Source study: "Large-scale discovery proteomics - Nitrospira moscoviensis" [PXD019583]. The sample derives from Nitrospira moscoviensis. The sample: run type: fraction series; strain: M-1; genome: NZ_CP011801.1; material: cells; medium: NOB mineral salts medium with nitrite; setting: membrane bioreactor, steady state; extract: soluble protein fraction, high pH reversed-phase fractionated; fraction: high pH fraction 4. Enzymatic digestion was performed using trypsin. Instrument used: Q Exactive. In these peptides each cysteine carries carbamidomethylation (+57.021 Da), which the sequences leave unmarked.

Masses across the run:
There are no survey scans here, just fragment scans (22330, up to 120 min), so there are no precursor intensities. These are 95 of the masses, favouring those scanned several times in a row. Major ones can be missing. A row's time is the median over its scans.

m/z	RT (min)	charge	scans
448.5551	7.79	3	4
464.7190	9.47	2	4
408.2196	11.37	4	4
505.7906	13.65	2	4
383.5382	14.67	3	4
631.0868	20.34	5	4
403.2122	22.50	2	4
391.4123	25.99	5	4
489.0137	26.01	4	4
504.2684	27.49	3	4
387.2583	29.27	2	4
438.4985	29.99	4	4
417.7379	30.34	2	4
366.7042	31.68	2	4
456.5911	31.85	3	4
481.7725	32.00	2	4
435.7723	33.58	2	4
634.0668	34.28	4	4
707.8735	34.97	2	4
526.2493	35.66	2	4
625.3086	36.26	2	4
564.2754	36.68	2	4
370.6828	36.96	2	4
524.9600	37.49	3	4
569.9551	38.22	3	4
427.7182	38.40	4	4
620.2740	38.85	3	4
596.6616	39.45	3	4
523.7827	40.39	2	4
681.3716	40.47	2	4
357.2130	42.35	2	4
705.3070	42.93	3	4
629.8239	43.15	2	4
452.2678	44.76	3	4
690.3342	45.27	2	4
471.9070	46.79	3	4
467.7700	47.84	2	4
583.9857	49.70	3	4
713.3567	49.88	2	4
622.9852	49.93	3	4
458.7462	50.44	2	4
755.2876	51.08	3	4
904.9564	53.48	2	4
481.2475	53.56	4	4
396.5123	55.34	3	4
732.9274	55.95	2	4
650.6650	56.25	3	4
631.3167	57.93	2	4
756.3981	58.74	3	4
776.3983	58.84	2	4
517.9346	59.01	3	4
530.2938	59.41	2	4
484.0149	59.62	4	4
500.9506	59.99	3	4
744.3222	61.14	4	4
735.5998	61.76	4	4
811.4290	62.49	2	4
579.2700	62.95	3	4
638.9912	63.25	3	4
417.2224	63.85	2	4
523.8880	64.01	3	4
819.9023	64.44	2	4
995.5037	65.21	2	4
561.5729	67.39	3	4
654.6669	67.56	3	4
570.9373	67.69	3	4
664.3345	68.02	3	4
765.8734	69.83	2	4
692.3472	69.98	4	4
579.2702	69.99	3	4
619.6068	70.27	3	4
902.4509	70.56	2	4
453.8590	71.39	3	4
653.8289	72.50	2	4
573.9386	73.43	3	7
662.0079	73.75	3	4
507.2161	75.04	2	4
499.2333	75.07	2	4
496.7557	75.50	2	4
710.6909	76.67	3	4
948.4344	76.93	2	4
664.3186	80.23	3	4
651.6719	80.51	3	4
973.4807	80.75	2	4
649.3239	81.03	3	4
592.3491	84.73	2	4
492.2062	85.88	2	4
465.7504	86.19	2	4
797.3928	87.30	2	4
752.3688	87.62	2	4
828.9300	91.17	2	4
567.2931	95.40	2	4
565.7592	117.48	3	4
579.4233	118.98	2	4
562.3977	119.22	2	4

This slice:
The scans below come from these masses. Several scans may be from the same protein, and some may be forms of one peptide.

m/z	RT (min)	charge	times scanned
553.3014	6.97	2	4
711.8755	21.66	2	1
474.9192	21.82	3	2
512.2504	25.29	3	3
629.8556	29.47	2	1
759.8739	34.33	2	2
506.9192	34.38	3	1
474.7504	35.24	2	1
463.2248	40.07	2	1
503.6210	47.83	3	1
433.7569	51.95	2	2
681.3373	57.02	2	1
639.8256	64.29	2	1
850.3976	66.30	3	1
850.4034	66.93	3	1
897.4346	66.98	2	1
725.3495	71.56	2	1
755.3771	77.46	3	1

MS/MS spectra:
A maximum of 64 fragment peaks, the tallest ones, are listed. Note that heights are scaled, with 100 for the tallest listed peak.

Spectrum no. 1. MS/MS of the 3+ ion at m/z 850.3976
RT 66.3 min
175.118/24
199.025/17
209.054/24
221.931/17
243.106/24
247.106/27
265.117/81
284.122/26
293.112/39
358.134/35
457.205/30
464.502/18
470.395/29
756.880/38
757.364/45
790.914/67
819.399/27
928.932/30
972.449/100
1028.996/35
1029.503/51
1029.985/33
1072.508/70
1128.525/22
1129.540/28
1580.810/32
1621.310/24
What it could be:
- EYLSLSNTEPMRPPDRPYSPAE [90%]
Protein: J domain-containing protein (NITMOv2_2097, A0A0K2GCD5)
Labelled peaks: a2 265.117 | b2 293.112 | y13^2 756.880 | y7 819.399 | y16^2 928.932 | y17^2 972.449 | y18^2 1028.996 | y18^2 M+1 1029.503 | y19^2 1072.508 | y10 1128.525

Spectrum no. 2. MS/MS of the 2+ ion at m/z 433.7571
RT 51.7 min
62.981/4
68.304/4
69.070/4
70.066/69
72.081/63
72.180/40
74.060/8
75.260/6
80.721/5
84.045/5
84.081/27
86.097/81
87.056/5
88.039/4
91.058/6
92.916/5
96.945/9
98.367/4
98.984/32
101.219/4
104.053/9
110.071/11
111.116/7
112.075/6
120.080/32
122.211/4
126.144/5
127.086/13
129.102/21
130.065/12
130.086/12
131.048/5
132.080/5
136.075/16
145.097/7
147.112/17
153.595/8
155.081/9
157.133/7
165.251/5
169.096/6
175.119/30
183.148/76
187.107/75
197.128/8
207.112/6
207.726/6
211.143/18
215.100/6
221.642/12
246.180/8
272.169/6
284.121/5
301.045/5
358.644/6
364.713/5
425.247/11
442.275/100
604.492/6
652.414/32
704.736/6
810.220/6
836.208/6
What it could be:
- DVPIPGLR [85%]
Protein: Dihydrolipoyl dehydrogenase (lpd, A0A0K2GJQ9)
Labelled peaks: immonium P 70.066 | immonium V 72.081 | immonium L/I 86.097 | a1 88.039 | int. PG-CO 127.086 | int. PG 155.081 | y1 175.119 | int. PI-CO 183.148 | a2 187.107 | int. VP 197.128 | int. PI 211.143 | b2 215.100 | y4^2 221.642 | y4 442.275 | y6 652.414

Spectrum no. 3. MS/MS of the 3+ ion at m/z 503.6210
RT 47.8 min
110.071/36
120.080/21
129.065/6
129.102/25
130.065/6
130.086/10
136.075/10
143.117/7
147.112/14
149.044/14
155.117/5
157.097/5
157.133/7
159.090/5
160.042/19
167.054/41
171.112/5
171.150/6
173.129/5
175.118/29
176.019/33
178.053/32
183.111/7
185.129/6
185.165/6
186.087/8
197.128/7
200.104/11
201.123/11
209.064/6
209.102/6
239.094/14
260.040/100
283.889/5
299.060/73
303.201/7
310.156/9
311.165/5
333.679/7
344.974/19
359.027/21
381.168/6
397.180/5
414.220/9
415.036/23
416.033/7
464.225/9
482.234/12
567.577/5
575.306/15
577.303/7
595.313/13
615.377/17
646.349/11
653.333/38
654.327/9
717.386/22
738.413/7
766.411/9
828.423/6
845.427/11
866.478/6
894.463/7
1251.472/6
What it could be:
- RPNIDGLQLGAAGVK [90%]
Protein: Dihydrolipoyl dehydrogenase (lpd, A0A0K2GJQ9)
Labelled peaks: y1-H2O 129.102 | y1-NH3 130.086 | y1 147.112 | y3 303.201 | b12-NH3^2 595.313 | y7 615.377 | b6 653.333 | b7 766.411 | a8 866.478 | b8 894.463

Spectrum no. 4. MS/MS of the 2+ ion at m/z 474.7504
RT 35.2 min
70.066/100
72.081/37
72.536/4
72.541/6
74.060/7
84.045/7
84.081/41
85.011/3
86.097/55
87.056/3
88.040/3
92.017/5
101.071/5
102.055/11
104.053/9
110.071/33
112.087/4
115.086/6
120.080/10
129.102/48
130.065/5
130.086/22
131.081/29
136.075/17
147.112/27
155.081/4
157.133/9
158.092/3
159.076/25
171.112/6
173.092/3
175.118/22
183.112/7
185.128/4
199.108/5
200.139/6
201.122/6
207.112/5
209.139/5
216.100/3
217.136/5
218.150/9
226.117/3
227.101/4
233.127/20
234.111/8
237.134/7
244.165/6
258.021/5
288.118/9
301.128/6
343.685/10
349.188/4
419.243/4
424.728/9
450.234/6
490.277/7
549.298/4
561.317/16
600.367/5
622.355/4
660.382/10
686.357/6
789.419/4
What it could be:
- SAEVAALMR isolated at M+1 [99%]
Protein: Dihydrolipoyl dehydrogenase (lpd, A0A0K2GJQ9)
Labelled peaks: immonium V 72.081 | immonium E-H2O 84.045 | immonium L/I 86.097 | immonium E 102.055 | immonium M 104.053 | immonium R-NH3 112.087 | a2 131.081 | y1-NH3 158.092 | b2 159.076 | y1 175.118 | y4-NH3^2 237.134 | b3 288.118 | y3 419.243 | y4 490.277 | y5 561.317 | y6 660.382 | y7 789.419

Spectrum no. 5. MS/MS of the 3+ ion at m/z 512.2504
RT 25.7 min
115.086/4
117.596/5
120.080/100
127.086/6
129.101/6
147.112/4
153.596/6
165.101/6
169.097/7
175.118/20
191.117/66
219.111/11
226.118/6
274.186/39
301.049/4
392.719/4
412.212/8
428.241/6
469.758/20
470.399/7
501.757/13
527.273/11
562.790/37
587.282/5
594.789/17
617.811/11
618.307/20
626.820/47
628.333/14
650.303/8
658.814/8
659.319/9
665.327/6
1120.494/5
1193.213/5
What it could be:
- AFQADM[Oxidation]ARPQEVR [99%]
Protein: Putative oxidoreductase (NITMOv2_0018, A0A0K2G7A5)
Labelled peaks: immonium F 120.080 | y1 175.118 | a2 191.117 | b2 219.111 | int. PQ 226.118 | y2 274.186 | y6^2 392.719 | y7^2 428.241 | y8-CH4SO^2 469.758 | y8^2 501.757 | y10-CH4SO^2 562.790 | y10^2 594.789 | y11-CH4SO^2 626.820 | y5 628.333 | y11-NH3^2 650.303 | y11^2 658.814 | y11^2 M+1 659.319

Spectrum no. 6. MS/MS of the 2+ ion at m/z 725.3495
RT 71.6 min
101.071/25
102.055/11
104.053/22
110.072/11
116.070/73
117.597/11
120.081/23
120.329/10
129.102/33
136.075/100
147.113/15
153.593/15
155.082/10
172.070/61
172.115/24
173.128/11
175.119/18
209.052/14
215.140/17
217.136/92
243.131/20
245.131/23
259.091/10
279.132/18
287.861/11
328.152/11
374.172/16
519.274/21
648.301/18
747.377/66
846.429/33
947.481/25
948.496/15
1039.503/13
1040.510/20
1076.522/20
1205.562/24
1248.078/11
What it could be:
- MLEETVVEAICR [90%]
Protein: Putative Pytoene desaturase (NITMOv2_1425, A0A0K2GB88)
Labelled peaks: immonium E 102.055 | immonium M 104.053 | y1 175.119 | a2 217.136 | b2 245.131 | b3 374.172 | y4 519.274 | y5 648.301 | y6 747.377 | y7 846.429 | y8 947.481 | y9 1076.522 | y10 1205.562

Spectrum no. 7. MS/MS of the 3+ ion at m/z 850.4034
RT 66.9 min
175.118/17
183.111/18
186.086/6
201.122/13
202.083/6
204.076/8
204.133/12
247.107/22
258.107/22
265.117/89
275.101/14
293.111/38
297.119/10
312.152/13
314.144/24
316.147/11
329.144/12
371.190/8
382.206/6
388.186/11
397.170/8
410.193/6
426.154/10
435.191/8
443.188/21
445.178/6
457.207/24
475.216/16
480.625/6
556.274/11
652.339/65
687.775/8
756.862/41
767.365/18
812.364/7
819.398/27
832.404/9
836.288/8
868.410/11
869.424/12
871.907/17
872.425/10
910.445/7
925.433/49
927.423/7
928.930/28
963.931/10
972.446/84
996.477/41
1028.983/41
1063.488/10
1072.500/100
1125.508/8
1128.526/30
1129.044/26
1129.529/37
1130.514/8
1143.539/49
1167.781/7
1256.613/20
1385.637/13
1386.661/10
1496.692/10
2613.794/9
The same precursor as scan 1. Recurring here: that scan's b2, y7, y10, y13^2, y16^2, y17^2, y18^2 and y19^2.
What it could be:
- EYLSLSNTEPMRPPDRPYSPAE [90%]
Protein: J domain-containing protein (NITMOv2_2097, A0A0K2GCD5)
Labelled peaks: int. LS-H2O 183.111 | int. LS 201.122 | a2 265.117 | b2-H2O 275.101 | b2 293.111 | y3 316.147 | b3-H2O 388.186 | b4-H2O 475.216 | y13^2 756.862 | y7 819.398 | y15^2 871.907 | y16^2 928.930 | y17-NH3^2 963.931 | y17^2 972.446 | y18^2 1028.983 | y19-H2O^2 1063.488 | y19^2 1072.500 | y10 1128.526 | y20^2 1129.044 | y10 M+1 1129.529

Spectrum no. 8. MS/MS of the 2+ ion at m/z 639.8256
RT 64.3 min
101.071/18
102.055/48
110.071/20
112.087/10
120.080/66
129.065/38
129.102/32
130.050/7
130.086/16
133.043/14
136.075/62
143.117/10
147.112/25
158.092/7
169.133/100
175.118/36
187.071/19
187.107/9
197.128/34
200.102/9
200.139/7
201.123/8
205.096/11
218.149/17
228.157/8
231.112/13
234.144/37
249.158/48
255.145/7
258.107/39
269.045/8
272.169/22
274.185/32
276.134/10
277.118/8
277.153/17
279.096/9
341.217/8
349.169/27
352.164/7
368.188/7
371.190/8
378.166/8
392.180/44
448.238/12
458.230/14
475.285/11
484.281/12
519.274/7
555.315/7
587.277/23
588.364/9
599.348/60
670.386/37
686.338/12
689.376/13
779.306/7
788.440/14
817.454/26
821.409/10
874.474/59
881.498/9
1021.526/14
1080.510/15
What it could be:
- AGEFGFAPVEVR [99%]
Protein: Dihydrolipoyl dehydrogenase (lpd, A0A0K2GJQ9)
Labelled peaks: a2 101.071 | immonium E 102.055 | immonium R-NH3 112.087 | immonium F 120.080 | b2 129.065 | y1-NH3 158.092 | y1 175.118 | b3 258.107 | y2 274.185 | int. GFA 276.134 | int. FGF 352.164 | y4-H2O 484.281 | y5 599.348 | y6 670.386 | y7 817.454 | y8 874.474

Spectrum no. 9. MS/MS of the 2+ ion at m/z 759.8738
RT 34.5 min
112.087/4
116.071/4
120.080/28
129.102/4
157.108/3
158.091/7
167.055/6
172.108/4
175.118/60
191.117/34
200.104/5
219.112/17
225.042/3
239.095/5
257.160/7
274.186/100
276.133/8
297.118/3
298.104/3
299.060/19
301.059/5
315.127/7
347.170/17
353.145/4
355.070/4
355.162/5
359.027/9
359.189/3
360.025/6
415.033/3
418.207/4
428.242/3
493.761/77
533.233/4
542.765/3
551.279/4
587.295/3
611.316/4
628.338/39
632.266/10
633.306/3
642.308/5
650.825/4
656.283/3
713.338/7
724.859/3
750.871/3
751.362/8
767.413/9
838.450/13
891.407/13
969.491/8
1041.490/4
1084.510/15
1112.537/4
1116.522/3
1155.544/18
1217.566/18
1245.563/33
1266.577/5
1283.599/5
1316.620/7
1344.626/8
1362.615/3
Compared with scan 5, this peptide measures about 16.00 Da lighter. Shared peaks include scan 5's b2, y1, y2, y5 and y7^2. Moved by the same mass, divided by the ion's charge: that scan's y8^2 to 493.761, y11^2 to 650.825.
What it could be:
- AFQADMARPQEVR [99%]
Protein: Putative oxidoreductase (NITMOv2_0018, A0A0K2G7A5)
Labelled peaks: immonium R-NH3 112.087 | immonium F 120.080 | y1-H2O 157.108 | y1-NH3 158.091 | int. QA-CO 172.108 | y1 175.118 | a2 191.117 | int. QA 200.104 | b2 219.112 | y2-NH3 257.160 | y2 274.186 | int. FQ 276.133 | int. QAD 315.127 | b3 347.170 | int. PQE 355.162 | b4 418.207 | y7^2 428.242 | y8^2 493.761 | b5 533.233 | y9-NH3^2 542.765 | y9^2 551.279 | y5-NH3 611.316 | y5 628.338 | y11-NH3^2 642.308 | y11^2 650.825 | p-H2O^2 750.871 | p-NH3^2 751.362 | y6-NH3 767.413 | y7-NH3 838.450 | b8 891.407 | y8-NH3 969.491 | y9-NH3 1084.510 | b10 1116.522 | y10-NH3 1155.544 | a11 1217.566 | b11 1245.563 | y11-NH3 1283.599 | b12 1344.626

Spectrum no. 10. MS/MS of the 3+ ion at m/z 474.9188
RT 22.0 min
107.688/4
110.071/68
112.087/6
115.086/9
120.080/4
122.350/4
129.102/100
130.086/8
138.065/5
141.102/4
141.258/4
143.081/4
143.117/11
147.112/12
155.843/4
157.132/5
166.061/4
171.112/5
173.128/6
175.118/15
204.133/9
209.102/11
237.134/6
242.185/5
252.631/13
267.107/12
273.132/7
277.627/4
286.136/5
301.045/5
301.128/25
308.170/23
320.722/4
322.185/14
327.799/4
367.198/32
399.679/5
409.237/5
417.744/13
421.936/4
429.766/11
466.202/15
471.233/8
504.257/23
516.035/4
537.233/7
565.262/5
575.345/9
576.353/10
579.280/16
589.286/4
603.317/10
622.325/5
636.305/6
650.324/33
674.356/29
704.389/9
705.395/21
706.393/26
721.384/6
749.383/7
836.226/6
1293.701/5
What it could be:
- LAHEGAAVAVHYGK [99%]
Protein: Putative oxidoreductase (NITMOv2_0018, A0A0K2G7A5)
Labelled peaks: immonium H 110.071 | y1-H2O 129.102 | y1-NH3 130.086 | y1 147.112 | a2 157.132 | y2 204.133 | y4^2 252.631 | int. AVH 308.170 | b3 322.185 | y3 367.198 | int. AVHY 471.233 | y4 504.257 | b6 579.280 | y5 603.317 | a7 622.325 | b7 650.324 | y6 674.356 | b8 749.383

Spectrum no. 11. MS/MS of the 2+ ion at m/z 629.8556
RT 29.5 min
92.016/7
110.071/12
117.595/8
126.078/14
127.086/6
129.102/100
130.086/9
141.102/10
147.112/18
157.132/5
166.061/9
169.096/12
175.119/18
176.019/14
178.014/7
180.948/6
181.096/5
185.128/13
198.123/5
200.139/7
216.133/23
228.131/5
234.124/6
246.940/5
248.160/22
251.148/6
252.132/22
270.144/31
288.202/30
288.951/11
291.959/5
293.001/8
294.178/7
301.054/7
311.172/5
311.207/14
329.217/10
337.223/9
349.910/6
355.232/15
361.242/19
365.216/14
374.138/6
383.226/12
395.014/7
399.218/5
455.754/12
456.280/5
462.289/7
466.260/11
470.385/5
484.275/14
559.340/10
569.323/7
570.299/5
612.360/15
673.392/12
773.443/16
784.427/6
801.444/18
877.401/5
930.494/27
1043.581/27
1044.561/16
What it could be:
- SKLEQANISLR [99%]
Protein: histidine kinase (NITMOv2_1112, A0A0K2G9B4)
Labelled peaks: y1 175.119 | b2-H2O 198.123 | b2 216.133 | y2 288.202 | b3-H2O 311.207 | b3 329.217 | y6 673.392 | y7-NH3 784.427 | y7 801.444 | y8 930.494 | y9 1043.581

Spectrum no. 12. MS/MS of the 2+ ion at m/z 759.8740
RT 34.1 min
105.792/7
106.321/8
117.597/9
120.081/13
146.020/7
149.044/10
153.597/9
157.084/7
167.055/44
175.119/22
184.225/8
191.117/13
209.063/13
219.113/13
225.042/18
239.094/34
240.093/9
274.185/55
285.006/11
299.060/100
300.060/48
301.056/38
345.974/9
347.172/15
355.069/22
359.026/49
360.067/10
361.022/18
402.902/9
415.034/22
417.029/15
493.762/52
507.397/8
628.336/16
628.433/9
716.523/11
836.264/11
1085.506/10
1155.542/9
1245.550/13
The same precursor as scan 9 and at about the same time. The peaks in common include that scan's b2, b3, b11, y1, y2, y5 and y8^2.
What it could be:
- AFQADMARPQEVR [99%]
Protein: Putative oxidoreductase (NITMOv2_0018, A0A0K2G7A5)
Labelled peaks: immonium F 120.081 | y1 175.119 | a2 191.117 | b2 219.113 | y2 274.185 | b3 347.172 | y8^2 493.762 | y5 628.336 | y10-NH3 1155.542 | b11 1245.550

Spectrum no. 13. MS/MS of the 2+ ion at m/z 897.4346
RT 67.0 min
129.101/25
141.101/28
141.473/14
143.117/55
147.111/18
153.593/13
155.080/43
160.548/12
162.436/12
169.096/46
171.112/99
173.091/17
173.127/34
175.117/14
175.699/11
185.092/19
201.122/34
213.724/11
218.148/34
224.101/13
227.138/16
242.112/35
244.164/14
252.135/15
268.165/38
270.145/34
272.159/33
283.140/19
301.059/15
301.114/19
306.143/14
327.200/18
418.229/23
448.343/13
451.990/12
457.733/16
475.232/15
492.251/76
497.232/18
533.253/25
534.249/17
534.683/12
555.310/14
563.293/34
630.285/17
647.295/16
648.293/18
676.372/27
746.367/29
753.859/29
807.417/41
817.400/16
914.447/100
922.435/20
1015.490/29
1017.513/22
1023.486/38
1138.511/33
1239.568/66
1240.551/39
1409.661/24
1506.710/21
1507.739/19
What it could be:
- TVSPGLTDTDMLAPGYR [99%]
Protein: Putative oxidoreductase (NITMOv2_0018, A0A0K2G7A5)
Labelled peaks: a2 173.127 | y1 175.117 | b2 201.122 | int. SPG-H2O 224.101 | int. SPG 242.112 | int. PGL 268.165 | b3-H2O 270.145 | int. GLT 272.159 | y4-NH3 475.232 | y4 492.251 | b6 555.310 | y5 563.293 | y6 676.372 | y14^2 753.859 | y7 807.417 | y8 922.435 | y9 1023.486 | y10 1138.511 | y11 1239.568 | y13 1409.661 | y14 1506.710

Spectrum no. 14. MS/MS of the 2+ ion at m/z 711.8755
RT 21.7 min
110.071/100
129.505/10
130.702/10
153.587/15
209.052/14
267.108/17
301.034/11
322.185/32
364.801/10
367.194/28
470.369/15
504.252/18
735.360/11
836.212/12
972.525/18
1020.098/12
Same neutral mass as scan 10, at another charge and at about the same time. The peaks in common include scan 10's b3, y3 and y4.
What it could be:
- LAHEGAAVAVHYGK [90%]
Protein: Putative oxidoreductase (NITMOv2_0018, A0A0K2G7A5)
Labelled peaks: immonium H 110.071 | int. HE 267.108 | b3 322.185 | y3 367.194 | y4 504.252 | y10 972.525

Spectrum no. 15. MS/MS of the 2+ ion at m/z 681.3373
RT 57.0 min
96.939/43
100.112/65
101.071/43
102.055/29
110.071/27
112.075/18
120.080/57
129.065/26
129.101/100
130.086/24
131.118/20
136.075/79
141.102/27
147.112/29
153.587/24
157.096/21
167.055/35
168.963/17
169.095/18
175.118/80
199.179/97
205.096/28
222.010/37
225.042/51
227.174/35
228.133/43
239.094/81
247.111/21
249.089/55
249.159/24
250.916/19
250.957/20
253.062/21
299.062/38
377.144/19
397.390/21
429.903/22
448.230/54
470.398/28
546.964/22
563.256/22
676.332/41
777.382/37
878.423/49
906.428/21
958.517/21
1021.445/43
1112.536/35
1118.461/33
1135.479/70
What it could be:
- ILNDETLDCLR [99%]
Protein: Delta-aminolevulinic acid dehydratase (hemB, A0A0K2GB49)
Labelled peaks: immonium E 102.055 | y1 175.118 | a2 199.179 | b2 227.174 | y3 448.230 | y4 563.256 | y5 676.332 | y6 777.382 | y7 906.428 | y8 1021.445 | y9-NH3 1118.461 | y9 1135.479

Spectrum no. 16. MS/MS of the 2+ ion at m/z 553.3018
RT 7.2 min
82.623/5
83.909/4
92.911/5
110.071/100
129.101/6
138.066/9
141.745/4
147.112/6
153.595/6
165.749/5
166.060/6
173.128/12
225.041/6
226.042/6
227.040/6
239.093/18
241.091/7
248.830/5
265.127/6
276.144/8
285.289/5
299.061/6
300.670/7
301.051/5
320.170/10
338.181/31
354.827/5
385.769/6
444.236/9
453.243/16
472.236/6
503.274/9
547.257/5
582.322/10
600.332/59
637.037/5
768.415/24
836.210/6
What it could be:
- TVHPAPPASTK [99%]
Protein: Putative monohem cytochrome c (NITMOv2_3641, A0A0K2GGE8)
Labelled peaks: immonium H 110.071 | y1-H2O 129.101 | y1 147.112 | a2 173.128 | y6^2 300.670 | b3-H2O 320.170 | b3 338.181 | y9-H2O^2 444.236 | y9^2 453.243 | y5 503.274 | y6-H2O 582.322 | y6 600.332 | y8 768.415

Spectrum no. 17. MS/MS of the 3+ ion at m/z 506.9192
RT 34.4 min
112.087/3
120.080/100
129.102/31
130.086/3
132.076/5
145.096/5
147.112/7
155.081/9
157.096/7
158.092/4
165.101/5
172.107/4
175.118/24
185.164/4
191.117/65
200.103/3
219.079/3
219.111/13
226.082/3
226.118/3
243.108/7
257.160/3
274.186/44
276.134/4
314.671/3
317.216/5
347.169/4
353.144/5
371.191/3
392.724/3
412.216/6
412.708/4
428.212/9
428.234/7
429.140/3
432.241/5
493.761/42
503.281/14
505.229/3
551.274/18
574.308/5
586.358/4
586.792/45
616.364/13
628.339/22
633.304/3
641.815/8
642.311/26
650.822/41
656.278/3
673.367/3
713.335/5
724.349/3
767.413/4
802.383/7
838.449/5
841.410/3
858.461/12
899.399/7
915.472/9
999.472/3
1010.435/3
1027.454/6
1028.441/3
The same neutral mass as scan 12, at another charge and at about the same time. Shared peaks include scan 12's b2, b3, y1, y2, y5 and y8^2.
What it could be:
- AFQADMARPQEVR [99%]
Protein: Putative oxidoreductase (NITMOv2_0018, A0A0K2G7A5)
Labelled peaks: immonium R-NH3 112.087 | immonium F 120.080 | y1-NH3 158.092 | int. QA-CO 172.107 | y1 175.118 | a2 191.117 | int. QA 200.103 | b2 219.111 | int. PQ 226.118 | y2-NH3 257.160 | y2 274.186 | int. FQ 276.134 | y5^2 314.671 | b3 347.169 | y6^2 392.724 | y8^2 493.761 | y9^2 551.274 | y10^2 586.792 | y5 628.339 | y11-H2O^2 641.815 | y11-NH3^2 642.311 | y11^2 650.822 | y12^2 724.349 | y6-NH3 767.413 | y7-NH3 838.449
Probable co-eluting peptide: GVNQLADAVK, 2+, precursor 507.78. Ions: y1 147.112 | b2 157.096 | y3 317.216 | y4 432.241 | y5 503.281 | y6 616.364 | y8 858.461

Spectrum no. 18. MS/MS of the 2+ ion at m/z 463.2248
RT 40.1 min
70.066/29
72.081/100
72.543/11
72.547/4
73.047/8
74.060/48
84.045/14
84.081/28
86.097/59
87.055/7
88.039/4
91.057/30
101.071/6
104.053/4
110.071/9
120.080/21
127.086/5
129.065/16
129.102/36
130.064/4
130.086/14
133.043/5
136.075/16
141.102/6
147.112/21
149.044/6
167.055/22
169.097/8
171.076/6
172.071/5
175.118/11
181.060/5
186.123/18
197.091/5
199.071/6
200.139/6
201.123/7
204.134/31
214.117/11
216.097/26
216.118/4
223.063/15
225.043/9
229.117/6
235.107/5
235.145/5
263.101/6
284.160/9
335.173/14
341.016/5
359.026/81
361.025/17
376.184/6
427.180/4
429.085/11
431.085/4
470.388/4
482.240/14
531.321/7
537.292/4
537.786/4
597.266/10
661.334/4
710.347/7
What it could be:
- TNIDFMGK [99%]
Protein: Protein-export membrane protein SecF (secF, A0A0K2GGR1)
Labelled peaks: a1 74.060 | immonium K-NH3 84.081 | immonium L/I 86.097 | immonium N 87.055 | immonium D 88.039 | immonium M 104.053 | immonium F 120.080 | y1-H2O 129.102 | y1-NH3 130.086 | y1 147.112 | y2-H2O 186.123 | b2-NH3 199.071 | y2 204.134 | b2 216.097 | y3 335.173 | int. IDF 376.184 | b4-NH3 427.180 | y4 482.240 | y5 597.266 | y6 710.347

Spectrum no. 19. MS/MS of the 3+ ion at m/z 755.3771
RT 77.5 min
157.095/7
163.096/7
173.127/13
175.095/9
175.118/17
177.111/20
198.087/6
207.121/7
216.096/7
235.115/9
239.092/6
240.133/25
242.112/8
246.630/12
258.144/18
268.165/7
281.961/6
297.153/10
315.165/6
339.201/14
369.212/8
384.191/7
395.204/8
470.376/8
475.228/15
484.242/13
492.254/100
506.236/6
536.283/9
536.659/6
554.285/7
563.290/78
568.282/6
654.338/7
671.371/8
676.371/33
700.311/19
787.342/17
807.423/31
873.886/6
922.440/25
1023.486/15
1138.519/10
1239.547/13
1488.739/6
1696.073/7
Relative to scan 13, the neutral mass is about 470.25 Da heavier. Shared peaks include that scan's y4, y5, y6, y7, y8, y9, y10 and y11. Moved by the same mass: scan 13's b2 to 671.371 (b7 here).
What it could be:
- GVTVNTVSPGLTDTDMLAPGYR [99%]
Protein: Putative oxidoreductase (NITMOv2_0018, A0A0K2G7A5)
Labelled peaks: b2 157.095 | y1 175.118 | int. NT-H2O 198.087 | int. NT 216.096 | b3-H2O 240.133 | int. SPG 242.112 | y4^2 246.630 | b3 258.144 | int. PGL 268.165 | int. TVN-H2O 297.153 | int. TVN 315.165 | b4-H2O 339.201 | int. PGLT 369.212 | y3 395.204 | y4-NH3 475.228 | y4 492.254 | b6-H2O 554.285 | y5 563.290 | b7-NH3 654.338 | b7 671.371 | y6 676.371 | y7 807.423 | y8 922.440 | y9 1023.486 | y10 1138.519 | y11 1239.547

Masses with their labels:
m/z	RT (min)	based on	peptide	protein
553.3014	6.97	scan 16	TVHPAPPASTK	Putative monohem cytochrome c (A0A0K2GGE8)
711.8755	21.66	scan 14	LAHEGAAVAVHYGK	Putative oxidoreductase (A0A0K2G7A5)
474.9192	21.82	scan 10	LAHEGAAVAVHYGK	Putative oxidoreductase (A0A0K2G7A5)
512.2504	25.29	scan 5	AFQADM[Oxidation]ARPQEVR	Putative oxidoreductase (A0A0K2G7A5)
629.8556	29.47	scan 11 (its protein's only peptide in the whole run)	SKLEQANISLR	histidine kinase (A0A0K2G9B4) (rests on one peptide)
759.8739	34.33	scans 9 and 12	AFQADMARPQEVR	Putative oxidoreductase (A0A0K2G7A5)
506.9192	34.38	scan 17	AFQADMARPQEVR	Putative oxidoreductase (A0A0K2G7A5)
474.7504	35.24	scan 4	SAEVAALMR isolated at M+1	lpd
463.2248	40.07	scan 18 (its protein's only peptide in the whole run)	TNIDFMGK	secF (rests on one peptide)
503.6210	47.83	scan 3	RPNIDGLQLGAAGVK	lpd
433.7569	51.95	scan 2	DVPIPGLR	lpd
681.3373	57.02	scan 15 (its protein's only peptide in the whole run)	ILNDETLDCLR	hemB (rests on one peptide)
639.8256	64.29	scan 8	AGEFGFAPVEVR	lpd
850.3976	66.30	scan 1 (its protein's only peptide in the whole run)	EYLSLSNTEPMRPPDRPYSPAE	J domain-containing protein (A0A0K2GCD5) (rests on one peptide)
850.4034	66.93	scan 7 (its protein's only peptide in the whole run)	EYLSLSNTEPMRPPDRPYSPAE	J domain-containing protein (A0A0K2GCD5) (rests on one peptide)
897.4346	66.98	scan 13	TVSPGLTDTDMLAPGYR	Putative oxidoreductase (A0A0K2G7A5)
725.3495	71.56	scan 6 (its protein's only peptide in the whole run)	MLEETVVEAICR	Putative Pytoene desaturase (A0A0K2GB88) (rests on one peptide)
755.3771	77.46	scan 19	GVTVNTVSPGLTDTDMLAPGYR	Putative oxidoreductase (A0A0K2G7A5)

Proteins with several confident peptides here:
- Scans 2, 3, 4 and 8: 4 peptides of Dihydrolipoyl dehydrogenase (lpd, A0A0K2GJQ9). These scans cover residues 50-58, 60-71, 138-145 and 261-275 of its 455 residues.
- Scans 5, 9, 10, 12, 13, 14, 17 and 19: 4 peptides of Putative oxidoreductase (NITMOv2_0018, A0A0K2G7A5). These scans cover residues 26-39, 60-72 and 176-197 of its 243 residues.